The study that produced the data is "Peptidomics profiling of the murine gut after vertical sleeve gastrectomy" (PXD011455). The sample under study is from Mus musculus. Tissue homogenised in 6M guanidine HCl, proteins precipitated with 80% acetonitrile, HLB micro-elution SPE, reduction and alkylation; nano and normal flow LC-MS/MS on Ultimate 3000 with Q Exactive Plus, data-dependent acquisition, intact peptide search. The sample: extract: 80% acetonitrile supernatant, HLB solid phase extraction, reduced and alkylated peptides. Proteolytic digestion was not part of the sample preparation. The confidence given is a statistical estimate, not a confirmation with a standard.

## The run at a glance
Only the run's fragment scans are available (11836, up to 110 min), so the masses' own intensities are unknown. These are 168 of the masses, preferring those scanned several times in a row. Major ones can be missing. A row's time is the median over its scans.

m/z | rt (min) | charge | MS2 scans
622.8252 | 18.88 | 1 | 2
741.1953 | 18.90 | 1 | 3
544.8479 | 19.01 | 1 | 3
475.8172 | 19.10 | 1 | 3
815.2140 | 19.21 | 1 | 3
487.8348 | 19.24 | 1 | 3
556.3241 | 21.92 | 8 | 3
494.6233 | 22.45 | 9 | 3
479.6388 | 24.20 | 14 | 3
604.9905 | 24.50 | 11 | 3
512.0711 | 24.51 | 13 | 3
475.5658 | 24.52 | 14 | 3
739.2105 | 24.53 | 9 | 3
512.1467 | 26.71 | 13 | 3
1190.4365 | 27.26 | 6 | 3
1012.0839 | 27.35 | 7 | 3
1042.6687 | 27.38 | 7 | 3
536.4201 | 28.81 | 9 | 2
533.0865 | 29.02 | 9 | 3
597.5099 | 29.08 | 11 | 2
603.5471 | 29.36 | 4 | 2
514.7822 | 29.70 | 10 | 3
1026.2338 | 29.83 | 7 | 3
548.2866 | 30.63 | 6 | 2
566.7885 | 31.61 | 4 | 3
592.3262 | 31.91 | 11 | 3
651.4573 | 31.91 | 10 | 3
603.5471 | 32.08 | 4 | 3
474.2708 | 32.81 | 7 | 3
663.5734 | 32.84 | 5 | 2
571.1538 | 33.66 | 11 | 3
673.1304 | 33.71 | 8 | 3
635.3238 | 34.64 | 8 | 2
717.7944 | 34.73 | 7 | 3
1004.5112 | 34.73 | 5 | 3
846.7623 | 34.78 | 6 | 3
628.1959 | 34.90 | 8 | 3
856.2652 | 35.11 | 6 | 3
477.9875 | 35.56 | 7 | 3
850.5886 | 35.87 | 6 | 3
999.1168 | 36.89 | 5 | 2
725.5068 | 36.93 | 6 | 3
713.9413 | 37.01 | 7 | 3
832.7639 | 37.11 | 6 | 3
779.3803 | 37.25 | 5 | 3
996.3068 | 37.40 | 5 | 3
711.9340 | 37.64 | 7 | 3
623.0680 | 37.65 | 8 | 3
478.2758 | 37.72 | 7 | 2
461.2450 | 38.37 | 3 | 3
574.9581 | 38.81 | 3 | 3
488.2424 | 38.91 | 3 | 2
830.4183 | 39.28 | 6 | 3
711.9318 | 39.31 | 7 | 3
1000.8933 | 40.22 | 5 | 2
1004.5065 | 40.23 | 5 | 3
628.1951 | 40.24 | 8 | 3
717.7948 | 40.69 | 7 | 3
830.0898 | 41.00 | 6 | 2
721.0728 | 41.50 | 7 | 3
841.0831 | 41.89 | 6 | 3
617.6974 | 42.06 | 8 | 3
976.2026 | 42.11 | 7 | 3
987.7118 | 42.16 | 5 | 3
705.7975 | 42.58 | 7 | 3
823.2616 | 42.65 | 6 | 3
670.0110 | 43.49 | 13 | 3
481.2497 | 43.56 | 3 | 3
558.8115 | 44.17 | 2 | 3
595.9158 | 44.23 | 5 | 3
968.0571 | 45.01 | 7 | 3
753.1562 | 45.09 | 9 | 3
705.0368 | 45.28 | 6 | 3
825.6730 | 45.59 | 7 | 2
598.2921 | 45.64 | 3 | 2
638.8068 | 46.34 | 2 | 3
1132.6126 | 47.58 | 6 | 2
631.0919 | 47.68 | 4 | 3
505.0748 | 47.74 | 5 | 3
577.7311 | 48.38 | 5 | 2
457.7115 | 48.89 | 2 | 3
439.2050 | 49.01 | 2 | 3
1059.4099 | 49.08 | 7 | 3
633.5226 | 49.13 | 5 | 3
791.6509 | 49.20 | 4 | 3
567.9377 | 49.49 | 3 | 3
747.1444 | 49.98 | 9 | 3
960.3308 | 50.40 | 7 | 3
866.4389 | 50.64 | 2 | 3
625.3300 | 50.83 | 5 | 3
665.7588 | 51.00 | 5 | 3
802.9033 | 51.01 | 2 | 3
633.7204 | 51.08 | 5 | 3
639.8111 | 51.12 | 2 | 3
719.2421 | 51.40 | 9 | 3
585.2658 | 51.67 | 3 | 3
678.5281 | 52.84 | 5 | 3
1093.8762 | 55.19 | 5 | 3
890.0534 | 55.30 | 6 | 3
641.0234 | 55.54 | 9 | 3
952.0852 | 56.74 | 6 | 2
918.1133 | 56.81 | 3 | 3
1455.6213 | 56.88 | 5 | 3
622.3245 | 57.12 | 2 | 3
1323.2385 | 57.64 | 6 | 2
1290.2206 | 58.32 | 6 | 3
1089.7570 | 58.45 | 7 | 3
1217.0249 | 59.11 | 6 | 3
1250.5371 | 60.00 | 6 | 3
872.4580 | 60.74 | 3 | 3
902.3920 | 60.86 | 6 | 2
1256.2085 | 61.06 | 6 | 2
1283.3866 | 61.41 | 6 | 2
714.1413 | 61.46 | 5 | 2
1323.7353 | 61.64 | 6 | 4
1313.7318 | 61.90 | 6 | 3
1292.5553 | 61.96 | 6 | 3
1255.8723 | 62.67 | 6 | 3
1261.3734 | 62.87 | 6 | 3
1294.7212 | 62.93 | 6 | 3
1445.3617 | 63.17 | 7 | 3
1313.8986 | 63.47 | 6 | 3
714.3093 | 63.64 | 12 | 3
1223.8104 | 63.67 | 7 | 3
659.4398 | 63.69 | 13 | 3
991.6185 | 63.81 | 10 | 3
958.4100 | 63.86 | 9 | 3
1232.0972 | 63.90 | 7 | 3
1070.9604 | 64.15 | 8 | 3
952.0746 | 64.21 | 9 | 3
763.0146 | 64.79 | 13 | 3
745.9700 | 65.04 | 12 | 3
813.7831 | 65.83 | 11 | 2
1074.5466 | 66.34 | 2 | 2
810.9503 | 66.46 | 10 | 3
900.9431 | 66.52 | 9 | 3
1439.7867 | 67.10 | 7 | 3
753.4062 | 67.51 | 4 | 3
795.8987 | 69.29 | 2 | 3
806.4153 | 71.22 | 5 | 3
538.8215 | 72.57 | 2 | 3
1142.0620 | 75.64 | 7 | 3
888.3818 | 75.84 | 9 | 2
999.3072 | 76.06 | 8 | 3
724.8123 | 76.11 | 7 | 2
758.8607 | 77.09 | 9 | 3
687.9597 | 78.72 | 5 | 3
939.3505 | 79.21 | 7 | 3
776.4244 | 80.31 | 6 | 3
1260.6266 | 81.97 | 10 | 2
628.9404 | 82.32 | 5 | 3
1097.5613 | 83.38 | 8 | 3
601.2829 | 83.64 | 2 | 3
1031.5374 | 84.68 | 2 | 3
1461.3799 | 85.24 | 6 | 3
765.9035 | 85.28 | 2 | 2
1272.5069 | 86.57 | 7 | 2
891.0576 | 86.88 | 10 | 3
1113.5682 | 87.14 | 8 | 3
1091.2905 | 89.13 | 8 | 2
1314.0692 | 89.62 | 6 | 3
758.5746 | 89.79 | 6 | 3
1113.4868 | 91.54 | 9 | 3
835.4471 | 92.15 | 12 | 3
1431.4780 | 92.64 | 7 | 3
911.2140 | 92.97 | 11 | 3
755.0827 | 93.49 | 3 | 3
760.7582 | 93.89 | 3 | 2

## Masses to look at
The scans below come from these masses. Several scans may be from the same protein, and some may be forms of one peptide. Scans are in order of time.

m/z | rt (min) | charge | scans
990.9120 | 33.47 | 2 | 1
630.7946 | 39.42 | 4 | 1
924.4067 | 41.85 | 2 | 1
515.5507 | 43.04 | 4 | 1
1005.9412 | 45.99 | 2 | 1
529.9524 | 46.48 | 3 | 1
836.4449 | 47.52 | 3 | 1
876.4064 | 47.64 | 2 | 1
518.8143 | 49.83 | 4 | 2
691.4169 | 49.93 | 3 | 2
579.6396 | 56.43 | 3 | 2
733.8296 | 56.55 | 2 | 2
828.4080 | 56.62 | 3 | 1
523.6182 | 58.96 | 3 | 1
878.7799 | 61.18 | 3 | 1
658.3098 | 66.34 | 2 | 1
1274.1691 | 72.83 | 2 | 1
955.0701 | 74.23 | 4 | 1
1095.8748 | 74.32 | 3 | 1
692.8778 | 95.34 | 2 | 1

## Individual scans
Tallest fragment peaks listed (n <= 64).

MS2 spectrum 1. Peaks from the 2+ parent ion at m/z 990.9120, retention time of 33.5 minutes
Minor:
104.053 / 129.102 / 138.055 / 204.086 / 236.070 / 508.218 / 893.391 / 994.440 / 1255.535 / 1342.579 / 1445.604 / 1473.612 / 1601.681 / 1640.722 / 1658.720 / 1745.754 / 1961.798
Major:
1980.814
Putative IDs: {"[Acetyl]-ATC[Carbamidomethyl]SRQFTSSSSMKGSC[Carbamidomethyl]G": "90%"}
Source protein: Keratin, type I cytoskeletal 14 (Krt14, Q61781) (or a close relative), a common contaminant
Peak assignments:
m/z 236.07: y2
m/z 508.22: y5
m/z 893.39: b7
m/z 994.44: b8
m/z 1255.54: b11
m/z 1342.58: b12
m/z 1473.61: b13
m/z 1658.72: b15
m/z 1745.75: b16
m/z 1640.72: b15-H2O
m/z 1445.60: a13
m/z 1980.81: prec
m/z 104.05: imm M

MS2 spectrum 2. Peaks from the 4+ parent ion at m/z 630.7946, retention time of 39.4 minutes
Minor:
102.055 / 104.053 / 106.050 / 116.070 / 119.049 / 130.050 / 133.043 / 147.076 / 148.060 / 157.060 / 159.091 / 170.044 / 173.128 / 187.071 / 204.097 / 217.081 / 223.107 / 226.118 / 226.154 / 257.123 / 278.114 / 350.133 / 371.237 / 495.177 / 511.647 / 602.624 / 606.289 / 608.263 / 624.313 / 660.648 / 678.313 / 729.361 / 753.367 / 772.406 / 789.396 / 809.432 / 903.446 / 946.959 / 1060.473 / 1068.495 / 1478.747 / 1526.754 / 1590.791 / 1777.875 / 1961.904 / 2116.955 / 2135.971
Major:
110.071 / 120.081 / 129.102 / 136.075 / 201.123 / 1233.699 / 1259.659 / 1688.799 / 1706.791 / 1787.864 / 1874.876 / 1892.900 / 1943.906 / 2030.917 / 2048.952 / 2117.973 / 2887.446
Putative IDs: {"KPGEFIHTNWTGHGGSVSSSSYNA": "90%"}
Source protein: 6-phosphogluconate dehydrogenase, decarboxylating (Pgd, Q9DCD0)
Peak assignments:
m/z 204.10: y2
m/z 1961.90: y19
m/z 226.15: b2
m/z 809.43: b7
m/z 753.37: b13^2
m/z 1706.79: b16
m/z 903.45: b17^2
m/z 602.62: b17^3
m/z 1892.90: b18
m/z 946.96: b18^2
m/z 660.65: b19^3
m/z 187.07: y2-NH3
m/z 350.13: y3-NH3
m/z 1688.80: b16-H2O
m/z 1787.86: b17-H2O
m/z 1874.88: b18-H2O
m/z 2048.95: b20-H2O
m/z 2135.97: b21-H2O
m/z 1068.50: b21-H2O^2
m/z 278.11: int(YN)
m/z 102.06: imm E
m/z 110.07: imm H
m/z 120.08: imm F
m/z 136.08: imm Y
m/z 159.09: imm W

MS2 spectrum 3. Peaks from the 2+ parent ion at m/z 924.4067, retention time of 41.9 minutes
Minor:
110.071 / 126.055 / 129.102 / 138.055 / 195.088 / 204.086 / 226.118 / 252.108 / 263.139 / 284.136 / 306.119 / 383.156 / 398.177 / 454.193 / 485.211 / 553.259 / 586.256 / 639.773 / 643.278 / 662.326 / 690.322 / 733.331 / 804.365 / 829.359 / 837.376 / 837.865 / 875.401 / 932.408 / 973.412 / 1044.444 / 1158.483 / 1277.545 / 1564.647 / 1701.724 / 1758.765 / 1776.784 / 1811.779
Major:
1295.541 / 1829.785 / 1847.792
Putative IDs: {"[Gln->pyro-Glu]-QGVDAVHNAGSWGTSGGHGA": "99%"}
Source protein: Dermokine (Dmkn, Q6P253)
Peak assignments:
m/z 284.14: y3
m/z 398.18: y5
m/z 485.21: y6
m/z 586.26: y7
m/z 643.28: y8
m/z 829.36: y9
m/z 973.41: y11
m/z 1044.44: y12
m/z 1158.48: y13
m/z 1295.54: y14
m/z 733.33: y16^2
m/z 383.16: b4
m/z 454.19: b5
m/z 553.26: b6
m/z 690.32: b7
m/z 804.37: b8
m/z 875.40: b9
m/z 932.41: b10
m/z 1564.65: b17
m/z 1701.72: b18
m/z 1758.77: b19
m/z 1277.55: y14-H2O
m/z 639.77: y14-NH3^2
m/z 662.33: a7
m/z 1847.79: prec
m/z 195.09: int(GH)
m/z 252.11: int(HN)
m/z 110.07: imm H

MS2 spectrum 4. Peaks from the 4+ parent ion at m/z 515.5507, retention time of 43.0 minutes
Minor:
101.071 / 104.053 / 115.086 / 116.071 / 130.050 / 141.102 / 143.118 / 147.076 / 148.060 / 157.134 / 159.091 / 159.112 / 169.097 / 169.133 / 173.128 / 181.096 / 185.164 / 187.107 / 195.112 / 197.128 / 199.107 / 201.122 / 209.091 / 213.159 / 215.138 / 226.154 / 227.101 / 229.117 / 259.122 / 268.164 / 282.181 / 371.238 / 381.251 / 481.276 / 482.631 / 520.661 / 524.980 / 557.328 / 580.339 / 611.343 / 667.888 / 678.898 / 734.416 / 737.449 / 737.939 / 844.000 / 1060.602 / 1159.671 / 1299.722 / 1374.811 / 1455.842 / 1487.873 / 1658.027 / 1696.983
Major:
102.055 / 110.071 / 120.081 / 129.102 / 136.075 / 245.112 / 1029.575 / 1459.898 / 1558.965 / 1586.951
Putative IDs: {"VPALVHKDTVVKSVIVEPE": "99%"}
Source protein: Pregnancy zone protein (Pzp, Q61838)
Peak assignments:
m/z 148.06: y1
m/z 245.11: y2
m/z 197.13: b2
m/z 268.16: b3
m/z 381.25: b4
m/z 481.28: b9^2
m/z 1060.60: b10
m/z 1159.67: b11
m/z 580.34: b11^2
m/z 1374.81: b13
m/z 737.45: b14^2
m/z 1586.95: b15
m/z 130.05: y1-H2O
m/z 227.10: y2-H2O
m/z 678.90: b13-H2O^2
m/z 1455.84: b14-H2O
m/z 169.13: a2
m/z 1558.97: a15
m/z 282.18: int(PAL)
m/z 102.06: imm E
m/z 110.07: imm H

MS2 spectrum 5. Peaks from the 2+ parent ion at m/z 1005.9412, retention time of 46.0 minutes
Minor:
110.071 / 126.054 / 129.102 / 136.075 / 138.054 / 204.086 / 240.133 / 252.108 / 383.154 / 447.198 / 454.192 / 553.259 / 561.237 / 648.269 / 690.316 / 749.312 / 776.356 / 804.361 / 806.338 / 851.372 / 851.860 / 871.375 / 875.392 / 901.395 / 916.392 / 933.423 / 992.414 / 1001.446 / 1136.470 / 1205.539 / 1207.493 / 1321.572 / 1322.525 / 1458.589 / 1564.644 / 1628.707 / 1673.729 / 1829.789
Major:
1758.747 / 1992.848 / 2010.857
Relative to scan 3, this peptide measures about 163.07 Da heavier. Shared peaks include scan 3's b4, b5, b6, b7, b8, b9, b17 and b19. Shifted by that mass: that scan's y3 to 447.20 (y4 here), y5 to 561.24 (y6 here), y6 to 648.27 (y7 here), y7 to 749.31 (y8 here), y8 to 806.34 (y9 here).
Putative IDs: {"[Gln->pyro-Glu]-QGVDAVHNAGSWGTSGGHGAY": "99%"}
Source protein: Dermokine (Dmkn, Q6P253)
Peak assignments:
m/z 447.20: y4
m/z 561.24: y6
m/z 648.27: y7
m/z 749.31: y8
m/z 806.34: y9
m/z 992.41: y10
m/z 1136.47: y12
m/z 1207.49: y13
m/z 1321.57: y14
m/z 1458.59: y15
m/z 1628.71: y17
m/z 383.15: b4
m/z 454.19: b5
m/z 553.26: b6
m/z 690.32: b7
m/z 804.36: b8
m/z 875.39: b9
m/z 1205.54: b12
m/z 1564.64: b17
m/z 851.37: b18^2
m/z 1758.75: b19
m/z 1829.79: b20
m/z 1001.45: b11-H2O
m/z 871.38: b19-NH3^2
m/z 240.13: a3
m/z 2010.86: prec
m/z 252.11: int(HN)
m/z 110.07: imm H
m/z 136.08: imm Y

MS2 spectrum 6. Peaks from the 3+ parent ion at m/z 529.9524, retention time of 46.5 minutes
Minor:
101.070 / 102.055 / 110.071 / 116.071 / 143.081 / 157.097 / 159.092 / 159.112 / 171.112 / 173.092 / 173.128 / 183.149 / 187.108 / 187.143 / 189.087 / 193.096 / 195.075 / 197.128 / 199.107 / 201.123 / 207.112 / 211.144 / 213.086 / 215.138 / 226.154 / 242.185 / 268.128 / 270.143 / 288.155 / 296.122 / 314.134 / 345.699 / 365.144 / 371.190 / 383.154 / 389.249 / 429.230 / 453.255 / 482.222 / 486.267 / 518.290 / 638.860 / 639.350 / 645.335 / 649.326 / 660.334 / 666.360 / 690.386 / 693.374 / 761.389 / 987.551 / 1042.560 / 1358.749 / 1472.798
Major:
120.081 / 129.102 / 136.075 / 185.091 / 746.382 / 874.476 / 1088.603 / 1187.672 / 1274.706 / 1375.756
Putative IDs: {"DPTSVTLKPMEIRT": "99%"}
Source protein: Lysosomal alpha-mannosidase (Man2b1, O09159)
Peak assignments:
m/z 389.25: y3
m/z 518.29: y4
m/z 649.33: y5
m/z 746.38: y6
m/z 874.48: y7
m/z 987.55: y8
m/z 1088.60: y9
m/z 1187.67: y10
m/z 1274.71: y11
m/z 1375.76: y12
m/z 1472.80: y13
m/z 213.09: b2
m/z 314.13: b3
m/z 102.06: y1-H2O
m/z 429.23: y7-NH3^2
m/z 1358.75: y12-NH3
m/z 195.08: b2-H2O
m/z 296.12: b3-H2O
m/z 383.15: b4-H2O
m/z 482.22: b5-H2O
m/z 185.09: a2
m/z 159.11: int(SV-CO)
m/z 171.11: int(PT-CO)
m/z 173.13: int(VT-CO)
m/z 187.11: int(SV)
m/z 187.14: int(TL-CO)
m/z 189.09: int(TS)
m/z 197.13: int(TL-H2O)
m/z 199.11: int(PT)
m/z 201.12: int(VT)
m/z 215.14: int(TL)
m/z 226.15: int(KP)
m/z 242.19: int(LK)
m/z 270.14: int(TSV-H2O)
m/z 288.16: int(TSV)

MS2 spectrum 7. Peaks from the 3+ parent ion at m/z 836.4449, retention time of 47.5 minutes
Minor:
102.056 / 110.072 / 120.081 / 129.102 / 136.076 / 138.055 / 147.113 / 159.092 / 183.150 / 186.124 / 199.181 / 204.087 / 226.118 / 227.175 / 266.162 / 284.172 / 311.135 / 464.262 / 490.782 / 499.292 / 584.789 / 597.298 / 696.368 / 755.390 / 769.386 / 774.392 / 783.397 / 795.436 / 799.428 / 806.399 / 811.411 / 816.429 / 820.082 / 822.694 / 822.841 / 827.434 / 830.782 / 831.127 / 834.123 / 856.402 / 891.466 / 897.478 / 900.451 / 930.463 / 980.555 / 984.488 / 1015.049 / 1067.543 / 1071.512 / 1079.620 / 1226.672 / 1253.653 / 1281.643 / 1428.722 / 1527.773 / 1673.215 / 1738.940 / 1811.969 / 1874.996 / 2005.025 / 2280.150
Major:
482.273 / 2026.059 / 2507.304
Putative IDs: {"IIFEEHSQSPLFVGKVVDPTHK": "99%"}
Source protein: Alpha-1-antitrypsin 1-5 (Serpina1e, Q00898)
Peak assignments:
m/z 147.11: y1
m/z 284.17: y2
m/z 482.27: y4
m/z 597.30: y5
m/z 696.37: y6
m/z 795.44: y7
m/z 980.56: y9
m/z 490.78: y9^2
m/z 1079.62: y10
m/z 1226.67: y11
m/z 1738.94: y16
m/z 2005.03: y18
m/z 1067.54: y19^2
m/z 227.18: b2
m/z 769.39: b6
m/z 984.49: b8
m/z 1071.51: b9
m/z 584.79: b10^2
m/z 1281.64: b11
m/z 1428.72: b12
m/z 1527.77: b13
m/z 1811.97: b16
m/z 2026.06: b18
m/z 129.10: y1-H2O
m/z 266.16: y2-H2O
m/z 464.26: y4-H2O
m/z 755.39: b13-H2O^2
m/z 897.48: b16-H2O^2
m/z 199.18: a2
m/z 1253.65: a11
m/z 830.78: prec-NH3^3
m/z 186.12: int(GK)
m/z 102.06: imm E
m/z 110.07: imm H
m/z 120.08: imm F

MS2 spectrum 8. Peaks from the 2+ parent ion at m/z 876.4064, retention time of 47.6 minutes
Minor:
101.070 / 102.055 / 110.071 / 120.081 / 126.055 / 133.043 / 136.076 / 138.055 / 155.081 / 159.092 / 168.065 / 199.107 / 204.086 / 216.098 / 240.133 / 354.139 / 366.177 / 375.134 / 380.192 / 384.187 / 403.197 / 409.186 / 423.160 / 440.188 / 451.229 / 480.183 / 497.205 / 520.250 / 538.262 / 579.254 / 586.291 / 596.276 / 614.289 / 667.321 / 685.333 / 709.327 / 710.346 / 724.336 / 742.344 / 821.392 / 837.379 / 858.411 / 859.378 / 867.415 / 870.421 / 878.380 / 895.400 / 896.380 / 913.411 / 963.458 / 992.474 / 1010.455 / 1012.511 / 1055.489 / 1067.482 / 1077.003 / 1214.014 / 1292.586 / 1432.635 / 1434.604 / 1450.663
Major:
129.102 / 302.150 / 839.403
Putative IDs: {"GSQGGAGVQGNPGPQGTPW": "90%"}
Source protein: Dermokine (Dmkn, Q6P253)
Peak assignments:
m/z 302.15: y2
m/z 403.20: y3
m/z 685.33: y6
m/z 839.40: y8
m/z 614.29: b8
m/z 742.34: b9
m/z 913.41: b11
m/z 1010.46: b12
m/z 1067.48: b13
m/z 1292.59: b15
m/z 1450.66: b17
m/z 667.32: y6-H2O
m/z 821.39: y8-H2O
m/z 440.19: b6-H2O
m/z 497.21: b7-H2O
m/z 596.28: b8-H2O
m/z 724.34: b9-H2O
m/z 895.40: b11-H2O
m/z 896.38: b11-NH3
m/z 586.29: a8
m/z 155.08: int(PG)
m/z 199.11: int(TP)
m/z 216.10: int(SQ)
m/z 366.18: int(NPGP)
m/z 380.19: int(PGPQ)
m/z 384.19: int(PQGT)
m/z 538.26: int(PGPQGT)
m/z 101.07: imm Q
m/z 159.09: imm W

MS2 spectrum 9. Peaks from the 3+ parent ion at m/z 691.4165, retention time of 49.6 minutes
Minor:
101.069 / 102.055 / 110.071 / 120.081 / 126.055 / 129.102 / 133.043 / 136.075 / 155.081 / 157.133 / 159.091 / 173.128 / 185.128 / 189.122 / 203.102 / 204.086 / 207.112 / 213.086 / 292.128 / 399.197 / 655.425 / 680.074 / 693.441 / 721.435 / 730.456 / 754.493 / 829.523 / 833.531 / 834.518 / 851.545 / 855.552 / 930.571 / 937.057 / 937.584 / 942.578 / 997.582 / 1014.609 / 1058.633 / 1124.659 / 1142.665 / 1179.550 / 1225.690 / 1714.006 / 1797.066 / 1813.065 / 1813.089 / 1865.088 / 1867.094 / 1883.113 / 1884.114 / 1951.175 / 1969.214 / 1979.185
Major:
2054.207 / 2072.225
Putative IDs: {"QALLRGVLYQTVSRKVALG": "99%"}
Source protein: Collagen alpha-1(VI) chain (Col6a1, Q04857)
Peak assignments:
m/z 189.12: y2
m/z 730.46: y7
m/z 829.52: y8
m/z 930.57: y9
m/z 1058.63: y10
m/z 851.55: b8
m/z 1014.61: b9
m/z 1142.67: b10
m/z 1714.01: b15
m/z 1813.09: b16
m/z 1884.11: b17
m/z 721.44: b7-NH3
m/z 833.53: b8-H2O
m/z 834.52: b8-NH3
m/z 997.58: b9-NH3
m/z 1124.66: b10-H2O
m/z 1225.69: b11-H2O
m/z 1867.09: b17-NH3
m/z 1979.19: b18-H2O
m/z 101.07: a1
m/z 2072.23: prec
m/z 136.08: imm Y

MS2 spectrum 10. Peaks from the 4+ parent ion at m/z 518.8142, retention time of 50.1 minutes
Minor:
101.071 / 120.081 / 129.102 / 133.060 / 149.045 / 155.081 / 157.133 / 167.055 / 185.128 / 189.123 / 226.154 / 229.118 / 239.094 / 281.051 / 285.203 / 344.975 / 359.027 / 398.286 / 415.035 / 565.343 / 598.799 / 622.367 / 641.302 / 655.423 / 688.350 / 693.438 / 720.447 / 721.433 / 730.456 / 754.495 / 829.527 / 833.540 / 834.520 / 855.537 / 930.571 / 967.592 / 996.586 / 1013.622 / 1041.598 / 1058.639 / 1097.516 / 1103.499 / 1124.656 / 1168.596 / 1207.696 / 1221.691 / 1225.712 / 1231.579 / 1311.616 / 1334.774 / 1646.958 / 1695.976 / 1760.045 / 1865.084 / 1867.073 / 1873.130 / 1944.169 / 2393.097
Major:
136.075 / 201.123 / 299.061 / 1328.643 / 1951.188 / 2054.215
The same neutral mass as scan 9, in a different charge state and at about the same time. Recurring here: that scan's y2, y7, y8, y9 and y10.
Putative IDs: {"QALLRGVLYQTVSRKVALG": "99%"}
Source protein: Collagen alpha-1(VI) chain (Col6a1, Q04857)
Peak assignments:
m/z 189.12: y2
m/z 730.46: y7
m/z 829.53: y8
m/z 930.57: y9
m/z 1058.64: y10
m/z 1221.69: y11
m/z 1334.77: y12
m/z 1646.96: y15
m/z 1760.05: y16
m/z 1873.13: y17
m/z 1944.17: y18
m/z 1041.60: y10-NH3
m/z 565.34: b5-NH3
m/z 720.45: b7-H2O
m/z 721.43: b7-NH3
m/z 833.54: b8-H2O
m/z 834.52: b8-NH3
m/z 996.59: b9-H2O
m/z 1124.66: b10-H2O
m/z 1225.71: b11-H2O
m/z 1867.07: b17-NH3
m/z 101.07: a1
m/z 136.08: imm Y

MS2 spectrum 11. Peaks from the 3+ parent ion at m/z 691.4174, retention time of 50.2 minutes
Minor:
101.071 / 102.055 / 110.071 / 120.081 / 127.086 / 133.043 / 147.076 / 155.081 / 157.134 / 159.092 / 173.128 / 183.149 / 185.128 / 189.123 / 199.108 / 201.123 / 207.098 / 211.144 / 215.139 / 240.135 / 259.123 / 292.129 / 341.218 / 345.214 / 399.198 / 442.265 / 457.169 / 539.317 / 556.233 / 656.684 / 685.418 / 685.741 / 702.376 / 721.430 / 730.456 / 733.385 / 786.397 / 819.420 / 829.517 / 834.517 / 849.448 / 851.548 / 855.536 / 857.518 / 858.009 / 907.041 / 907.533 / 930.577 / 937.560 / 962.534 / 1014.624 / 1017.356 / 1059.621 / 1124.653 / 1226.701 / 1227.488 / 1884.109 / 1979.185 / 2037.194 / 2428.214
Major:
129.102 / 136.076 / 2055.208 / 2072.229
The same neutral mass as scan 10, at another charge and at about the same time. Shared peaks include scan 10's y2, y7, y8 and y9.
Putative IDs: {"QALLRGVLYQTVSRKVALG": "90%"}
Source protein: Collagen alpha-1(VI) chain (Col6a1, Q04857)
Peak assignments:
m/z 189.12: y2
m/z 730.46: y7
m/z 829.52: y8
m/z 930.58: y9
m/z 851.55: b8
m/z 1014.62: b9
m/z 857.52: b15^2
m/z 907.04: b16^2
m/z 1884.11: b17
m/z 341.22: y4-H2O
m/z 721.43: b7-NH3
m/z 834.52: b8-NH3
m/z 1124.65: b10-H2O
m/z 1226.70: b11-NH3
m/z 1979.19: b18-H2O
m/z 101.07: a1
m/z 685.42: prec-H2O^3
m/z 685.74: prec-NH3^3
m/z 2072.23: prec
m/z 136.08: imm Y

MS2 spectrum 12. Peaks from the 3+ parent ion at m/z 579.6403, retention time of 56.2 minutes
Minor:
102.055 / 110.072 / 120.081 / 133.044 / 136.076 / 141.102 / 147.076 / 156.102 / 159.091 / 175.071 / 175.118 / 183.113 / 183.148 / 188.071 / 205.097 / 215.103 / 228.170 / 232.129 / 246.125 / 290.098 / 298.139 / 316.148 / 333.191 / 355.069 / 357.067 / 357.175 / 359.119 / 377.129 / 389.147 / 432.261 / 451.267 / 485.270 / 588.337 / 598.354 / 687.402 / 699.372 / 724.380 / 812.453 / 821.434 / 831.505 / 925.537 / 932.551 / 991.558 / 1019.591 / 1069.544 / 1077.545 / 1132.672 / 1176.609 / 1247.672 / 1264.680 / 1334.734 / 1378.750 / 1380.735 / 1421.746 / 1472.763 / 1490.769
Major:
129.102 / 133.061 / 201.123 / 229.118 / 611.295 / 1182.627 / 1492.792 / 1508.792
Putative IDs: {"DLSSSDLSTASKIVKW": "99%"}
Source protein: Pregnancy zone protein (Pzp, Q61838)
Peak assignments:
m/z 205.10: y1
m/z 333.19: y2
m/z 432.26: y3
m/z 831.51: y7
m/z 932.55: y8
m/z 1019.59: y9
m/z 1132.67: y10
m/z 1334.73: y12
m/z 1421.75: y13
m/z 1508.79: y14
m/z 229.12: b2
m/z 316.15: b3
m/z 1490.77: y14-H2O
m/z 298.14: b3-H2O
m/z 201.12: a2
m/z 147.08: int(SS-CO)
m/z 175.07: int(SS)
m/z 228.17: int(VK)
m/z 290.10: int(SSD)
m/z 377.13: int(SSSD)
m/z 159.09: imm W

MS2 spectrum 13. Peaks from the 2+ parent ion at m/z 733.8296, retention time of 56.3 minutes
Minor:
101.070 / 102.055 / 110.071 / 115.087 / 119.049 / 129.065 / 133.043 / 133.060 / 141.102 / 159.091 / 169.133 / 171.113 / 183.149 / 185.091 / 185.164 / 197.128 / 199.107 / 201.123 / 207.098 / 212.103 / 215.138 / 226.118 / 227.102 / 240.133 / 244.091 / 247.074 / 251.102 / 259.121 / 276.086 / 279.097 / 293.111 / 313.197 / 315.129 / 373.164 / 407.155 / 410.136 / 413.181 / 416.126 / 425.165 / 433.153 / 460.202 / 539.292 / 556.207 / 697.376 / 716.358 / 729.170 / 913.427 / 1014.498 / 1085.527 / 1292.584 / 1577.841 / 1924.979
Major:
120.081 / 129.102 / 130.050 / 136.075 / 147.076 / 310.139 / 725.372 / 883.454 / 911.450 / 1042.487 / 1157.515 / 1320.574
Putative IDs: {"VGRPEWWMDYQ": "99%"}
Source protein: Proenkephalin-A (Penk, P22005)
Peak assignments:
m/z 147.08: y1
m/z 310.14: y2
m/z 425.17: y3
m/z 556.21: y4
m/z 313.20: b3
m/z 539.29: b5
m/z 725.37: b6
m/z 911.45: b7
m/z 1042.49: b8
m/z 1157.52: b9
m/z 1320.57: b10
m/z 129.07: y1-H2O
m/z 130.05: y1-NH3
m/z 293.11: y2-NH3
m/z 407.16: y3-H2O
m/z 129.10: a2
m/z 697.38: a6
m/z 883.45: a7
m/z 1014.50: a8
m/z 1292.58: a10
m/z 199.11: int(PE-CO)
m/z 227.10: int(PE)
m/z 247.07: int(MD)
m/z 251.10: int(DY-CO)
m/z 279.10: int(DY)
m/z 373.16: int(WW)
m/z 410.14: int(MDY)
m/z 413.18: int(PEW)
m/z 433.15: int(WMD)
m/z 101.07: imm Q
m/z 102.06: imm E
m/z 136.08: imm Y
m/z 159.09: imm W

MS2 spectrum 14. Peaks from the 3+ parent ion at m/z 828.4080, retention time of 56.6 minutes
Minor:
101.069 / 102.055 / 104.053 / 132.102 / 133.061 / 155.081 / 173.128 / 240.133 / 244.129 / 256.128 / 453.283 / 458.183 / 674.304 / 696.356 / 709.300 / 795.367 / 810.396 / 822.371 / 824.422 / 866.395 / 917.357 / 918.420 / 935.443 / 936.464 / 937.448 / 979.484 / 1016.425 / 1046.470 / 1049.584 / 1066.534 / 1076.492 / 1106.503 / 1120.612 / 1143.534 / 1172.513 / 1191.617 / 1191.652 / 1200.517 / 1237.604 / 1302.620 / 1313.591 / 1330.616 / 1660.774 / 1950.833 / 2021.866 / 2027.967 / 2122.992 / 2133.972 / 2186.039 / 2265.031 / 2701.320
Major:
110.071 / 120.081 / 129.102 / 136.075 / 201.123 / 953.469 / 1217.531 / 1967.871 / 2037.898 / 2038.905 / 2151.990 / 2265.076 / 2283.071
Putative IDs: {"LSPGTSDTKDLMGNIEQNEHAII": "90%"}
Source protein: Macrophage mannose receptor 1 (Mrc1, Q61830)
Peak assignments:
m/z 132.10: y1
m/z 453.28: y4
m/z 696.36: y6
m/z 824.42: y7
m/z 953.47: y8
m/z 1066.53: y9
m/z 1237.60: y11
m/z 2027.97: y18
m/z 2186.04: y20
m/z 2283.07: y21
m/z 201.12: b2
m/z 935.44: y8-H2O
m/z 2265.08: y21-H2O
m/z 173.13: a2
m/z 256.13: int(PGT)
m/z 458.18: int(PGTSD)
m/z 101.07: imm Q
m/z 102.06: imm E
m/z 104.05: imm M
m/z 110.07: imm H

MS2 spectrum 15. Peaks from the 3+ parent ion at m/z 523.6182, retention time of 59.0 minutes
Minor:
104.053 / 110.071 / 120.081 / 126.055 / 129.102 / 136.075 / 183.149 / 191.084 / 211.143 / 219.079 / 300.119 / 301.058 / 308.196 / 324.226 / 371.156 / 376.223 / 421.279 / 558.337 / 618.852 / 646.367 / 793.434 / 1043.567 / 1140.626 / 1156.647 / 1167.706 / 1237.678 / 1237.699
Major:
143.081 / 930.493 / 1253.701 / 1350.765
Putative IDs: {"SMPPILHFNRPFL": "99%"}
Source protein: Alpha-1-antitrypsin 1-5 (Serpina1e, Q00898)
Peak assignments:
m/z 376.22: y3
m/z 646.37: y5
m/z 793.43: y6
m/z 930.49: y7
m/z 1043.57: y8
m/z 1350.77: y11
m/z 219.08: b2
m/z 618.85: y10-NH3^2
m/z 191.08: a2
m/z 183.15: int(PI-CO)
m/z 211.14: int(PI)
m/z 308.20: int(PPI)
m/z 324.23: int(PIL)
m/z 421.28: int(PPIL)
m/z 558.34: int(PPILH)
m/z 104.05: imm M
m/z 110.07: imm H
m/z 120.08: imm F

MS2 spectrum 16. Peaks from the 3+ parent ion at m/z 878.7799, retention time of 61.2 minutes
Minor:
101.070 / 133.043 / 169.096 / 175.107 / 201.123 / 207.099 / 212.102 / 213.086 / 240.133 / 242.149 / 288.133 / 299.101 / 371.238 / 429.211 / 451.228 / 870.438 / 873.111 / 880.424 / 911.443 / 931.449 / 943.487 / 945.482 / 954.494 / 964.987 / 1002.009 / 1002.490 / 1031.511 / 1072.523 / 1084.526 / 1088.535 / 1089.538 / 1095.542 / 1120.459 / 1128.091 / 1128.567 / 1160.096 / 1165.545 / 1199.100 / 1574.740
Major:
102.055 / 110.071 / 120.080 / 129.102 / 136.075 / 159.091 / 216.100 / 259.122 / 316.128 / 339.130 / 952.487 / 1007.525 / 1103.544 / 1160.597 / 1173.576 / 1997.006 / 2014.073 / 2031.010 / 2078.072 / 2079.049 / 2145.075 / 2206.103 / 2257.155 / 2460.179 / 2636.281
Putative IDs: {"WEIQPATFRC[Carbamidomethyl]VLGRM[Oxidation]SVQLGNVG": "90%"}
Source protein: Asporin (Aspn, Q99MQ4)
Peak assignments:
m/z 175.11: y2
m/z 2078.07: y19
m/z 2206.10: y20
m/z 1103.54: y20^2
m/z 1160.10: y21^2
m/z 316.13: b2
m/z 429.21: b3
m/z 931.45: b15^2
m/z 1088.54: b18^2
m/z 1173.58: b20^2
m/z 2460.18: b21
m/z 1128.09: y21-CH4SO^2
m/z 2031.01: b17-NH3
m/z 288.13: a2
m/z 873.11: prec-NH3^3
m/z 101.07: imm Q
m/z 102.06: imm E
m/z 120.08: imm F
m/z 133.04: imm C(cam)
m/z 159.09: imm W

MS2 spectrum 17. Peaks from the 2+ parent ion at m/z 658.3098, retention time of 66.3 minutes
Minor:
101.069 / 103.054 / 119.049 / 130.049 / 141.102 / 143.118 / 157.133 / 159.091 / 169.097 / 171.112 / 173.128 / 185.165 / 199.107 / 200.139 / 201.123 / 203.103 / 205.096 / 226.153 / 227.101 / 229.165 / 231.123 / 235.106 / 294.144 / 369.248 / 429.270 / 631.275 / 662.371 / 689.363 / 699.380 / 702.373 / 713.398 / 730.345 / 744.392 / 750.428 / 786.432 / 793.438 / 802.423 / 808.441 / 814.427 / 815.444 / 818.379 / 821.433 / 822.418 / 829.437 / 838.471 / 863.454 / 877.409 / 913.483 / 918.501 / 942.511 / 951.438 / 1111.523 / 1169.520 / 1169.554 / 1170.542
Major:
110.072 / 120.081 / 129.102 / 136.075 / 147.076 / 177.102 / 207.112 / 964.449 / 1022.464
Putative IDs: {"GFFSFVHEAFQ": "99%"}
Source protein: Serum amyloid A-1 protein (Saa1, P05366)
Peak assignments:
m/z 147.08: y1
m/z 294.14: y2
m/z 631.28: y5
m/z 730.35: y6
m/z 877.41: y7
m/z 964.45: y8
m/z 1111.52: y9
m/z 205.10: b2
m/z 951.44: b8
m/z 1022.46: b9
m/z 1169.55: b10
m/z 130.05: y1-NH3
m/z 177.10: a2
m/z 207.11: int(FS-CO)
m/z 235.11: int(FS)
m/z 110.07: imm H
m/z 120.08: imm F

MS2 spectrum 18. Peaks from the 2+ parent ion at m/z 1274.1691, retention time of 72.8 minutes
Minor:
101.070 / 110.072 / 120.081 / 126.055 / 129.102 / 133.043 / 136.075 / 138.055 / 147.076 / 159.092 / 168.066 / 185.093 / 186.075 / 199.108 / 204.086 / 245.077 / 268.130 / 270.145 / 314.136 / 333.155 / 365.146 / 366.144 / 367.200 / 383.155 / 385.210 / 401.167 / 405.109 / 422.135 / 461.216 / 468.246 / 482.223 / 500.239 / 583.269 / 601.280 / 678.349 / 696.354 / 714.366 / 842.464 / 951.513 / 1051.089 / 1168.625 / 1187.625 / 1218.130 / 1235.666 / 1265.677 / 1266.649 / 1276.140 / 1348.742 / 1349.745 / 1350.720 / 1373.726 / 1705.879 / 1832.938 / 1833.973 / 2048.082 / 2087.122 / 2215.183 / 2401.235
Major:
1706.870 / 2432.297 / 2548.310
Relative to scan 6, the neutral mass is about 959.49 Da heavier. Shared peaks include scan 6's b3. Moved by the same mass: scan 6's y3 to 1348.74 (y11 here), y6 to 1705.88 (y14 here), y7 to 1833.97 (y15 here), y9 to 2048.08 (y17 here), y13 to 2432.30 (y21 here).
Putative IDs: {"DPTSVTLKPMEIRTFLASVQWQ": "99%"}
Source protein: Lysosomal alpha-mannosidase (Man2b1, O09159)
Peak assignments:
m/z 147.08: y1
m/z 333.16: y2
m/z 461.22: y3
m/z 1235.67: y10
m/z 1348.74: y11
m/z 1705.88: y14
m/z 1833.97: y15
m/z 2048.08: y17
m/z 2432.30: y21
m/z 314.14: b3
m/z 401.17: b4
m/z 500.24: b5
m/z 601.28: b6
m/z 714.37: b7
m/z 842.46: b8
m/z 2087.12: b19
m/z 2215.18: b20
m/z 2401.24: b21
m/z 383.16: b4-H2O
m/z 482.22: b5-H2O
m/z 583.27: b6-H2O
m/z 696.35: b7-H2O
m/z 185.09: a2
m/z 1265.68: prec-NH3^2
m/z 385.21: int(PTSV)
m/z 101.07: imm Q
m/z 120.08: imm F
m/z 159.09: imm W
m/z 1349.75: y11 13C

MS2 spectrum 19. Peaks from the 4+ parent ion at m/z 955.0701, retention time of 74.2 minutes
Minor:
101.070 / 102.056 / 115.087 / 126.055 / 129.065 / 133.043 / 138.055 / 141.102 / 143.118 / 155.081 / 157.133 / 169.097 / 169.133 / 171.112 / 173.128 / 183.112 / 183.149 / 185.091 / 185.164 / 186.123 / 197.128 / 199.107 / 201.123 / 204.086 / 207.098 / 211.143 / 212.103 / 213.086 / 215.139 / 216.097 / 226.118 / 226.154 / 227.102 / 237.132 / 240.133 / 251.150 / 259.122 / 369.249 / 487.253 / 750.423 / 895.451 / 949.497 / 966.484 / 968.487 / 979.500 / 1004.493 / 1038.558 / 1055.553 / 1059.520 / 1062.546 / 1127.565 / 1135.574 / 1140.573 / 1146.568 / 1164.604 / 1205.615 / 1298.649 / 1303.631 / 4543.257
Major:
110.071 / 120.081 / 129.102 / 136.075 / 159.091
Putative IDs: unassigned

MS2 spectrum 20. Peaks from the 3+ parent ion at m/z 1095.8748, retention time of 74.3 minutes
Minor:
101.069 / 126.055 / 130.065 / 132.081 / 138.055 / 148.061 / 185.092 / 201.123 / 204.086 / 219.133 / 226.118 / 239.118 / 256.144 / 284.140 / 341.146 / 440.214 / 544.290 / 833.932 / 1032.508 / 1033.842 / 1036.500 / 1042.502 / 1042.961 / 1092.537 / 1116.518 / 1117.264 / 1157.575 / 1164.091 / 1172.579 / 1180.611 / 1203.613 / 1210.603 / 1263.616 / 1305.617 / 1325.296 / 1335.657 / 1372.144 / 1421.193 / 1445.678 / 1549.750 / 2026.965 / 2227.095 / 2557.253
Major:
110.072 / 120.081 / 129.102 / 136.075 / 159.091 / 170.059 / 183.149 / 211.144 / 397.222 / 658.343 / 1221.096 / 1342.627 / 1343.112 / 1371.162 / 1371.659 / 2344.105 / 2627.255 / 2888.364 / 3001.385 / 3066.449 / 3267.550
Putative IDs: no confident match

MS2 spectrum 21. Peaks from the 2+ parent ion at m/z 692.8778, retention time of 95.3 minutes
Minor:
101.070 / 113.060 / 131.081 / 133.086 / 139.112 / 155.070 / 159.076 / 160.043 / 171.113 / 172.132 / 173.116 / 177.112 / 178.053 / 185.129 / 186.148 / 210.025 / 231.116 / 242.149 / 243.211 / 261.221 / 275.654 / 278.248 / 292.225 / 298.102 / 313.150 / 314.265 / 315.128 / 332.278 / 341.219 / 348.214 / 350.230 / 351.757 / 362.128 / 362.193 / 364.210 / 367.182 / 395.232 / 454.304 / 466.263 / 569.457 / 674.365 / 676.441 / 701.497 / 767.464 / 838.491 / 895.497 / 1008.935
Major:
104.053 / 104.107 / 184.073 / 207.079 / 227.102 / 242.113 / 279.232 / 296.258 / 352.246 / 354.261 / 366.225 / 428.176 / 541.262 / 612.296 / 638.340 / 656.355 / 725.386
Putative IDs: {"[Acetyl]-AQADIALIGLAVMG": "99%"}
Source protein: 6-phosphogluconate dehydrogenase, decarboxylating (Pgd, Q9DCD0)
Peak assignments:
m/z 207.08: y2
m/z 242.11: b2
m/z 313.15: b3
m/z 428.18: b4
m/z 541.26: b5
m/z 612.30: b6
m/z 725.39: b7
m/z 895.50: b9
m/z 242.15: int(GLA)
m/z 315.13: int(QAD)
m/z 341.22: int(GLAV)
m/z 101.07: imm Q
m/z 104.05: imm M

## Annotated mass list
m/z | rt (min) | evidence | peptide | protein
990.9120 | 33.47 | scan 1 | [Acetyl]-ATC[Carbamidomethyl]SRQFTSSSSMKGSC[Carbamidomethyl]G | Krt14 (or a close relative), a contaminant
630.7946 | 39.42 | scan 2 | KPGEFIHTNWTGHGGSVSSSSYNA | Pgd
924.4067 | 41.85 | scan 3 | [Gln->pyro-Glu]-QGVDAVHNAGSWGTSGGHGA | Dmkn
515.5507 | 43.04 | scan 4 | VPALVHKDTVVKSVIVEPE | Pzp
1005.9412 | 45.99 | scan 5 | [Gln->pyro-Glu]-QGVDAVHNAGSWGTSGGHGAY | Dmkn
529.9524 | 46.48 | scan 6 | DPTSVTLKPMEIRT | Man2b1
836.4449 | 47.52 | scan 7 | IIFEEHSQSPLFVGKVVDPTHK | Serpina1e
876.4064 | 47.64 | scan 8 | GSQGGAGVQGNPGPQGTPW | Dmkn
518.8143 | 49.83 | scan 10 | QALLRGVLYQTVSRKVALG | Col6a1
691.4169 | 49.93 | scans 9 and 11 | QALLRGVLYQTVSRKVALG | Col6a1
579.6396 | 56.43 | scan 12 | DLSSSDLSTASKIVKW | Pzp
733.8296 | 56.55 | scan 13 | VGRPEWWMDYQ | Penk
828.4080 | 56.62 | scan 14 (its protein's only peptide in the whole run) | LSPGTSDTKDLMGNIEQNEHAII | Mrc1 (rests on one peptide)
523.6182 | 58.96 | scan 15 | SMPPILHFNRPFL | Serpina1e
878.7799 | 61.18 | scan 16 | WEIQPATFRC[Carbamidomethyl]VLGRM[Oxidation]SVQLGNVG | Aspn
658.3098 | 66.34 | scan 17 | GFFSFVHEAFQ | Saa1
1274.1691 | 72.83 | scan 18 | DPTSVTLKPMEIRTFLASVQWQ | Man2b1
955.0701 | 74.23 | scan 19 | unknown | -
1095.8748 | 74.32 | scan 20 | unknown | -
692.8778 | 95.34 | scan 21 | [Acetyl]-AQADIALIGLAVMG | Pgd

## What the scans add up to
- Scans 2 and 21: 2 peptides of 6-phosphogluconate dehydrogenase, decarboxylating (Pgd, Q9DCD0). These scans cover residues 2-15 and 460-483 of its 483 residues.
- Scans 3, 5 and 8: 3 peptides of Dermokine (Dmkn, Q6P253). These scans cover residues 115-154 of its 517 residues.
- Scans 4 and 12: 2 peptides of Pregnancy zone protein (Pzp, Q61838). These scans cover residues 902-920 and 1240-1255 of its 1495 residues.
- Scans 6 and 18: 2 peptides of Lysosomal alpha-mannosidase (Man2b1, O09159). These scans cover residues 987-1008 of its 1013 residues.
- Scans 7 and 15: 2 peptides of Alpha-1-antitrypsin 1-5 (Serpina1e, Q00898). These scans cover residues 378-390 and 392-413 of its 413 residues.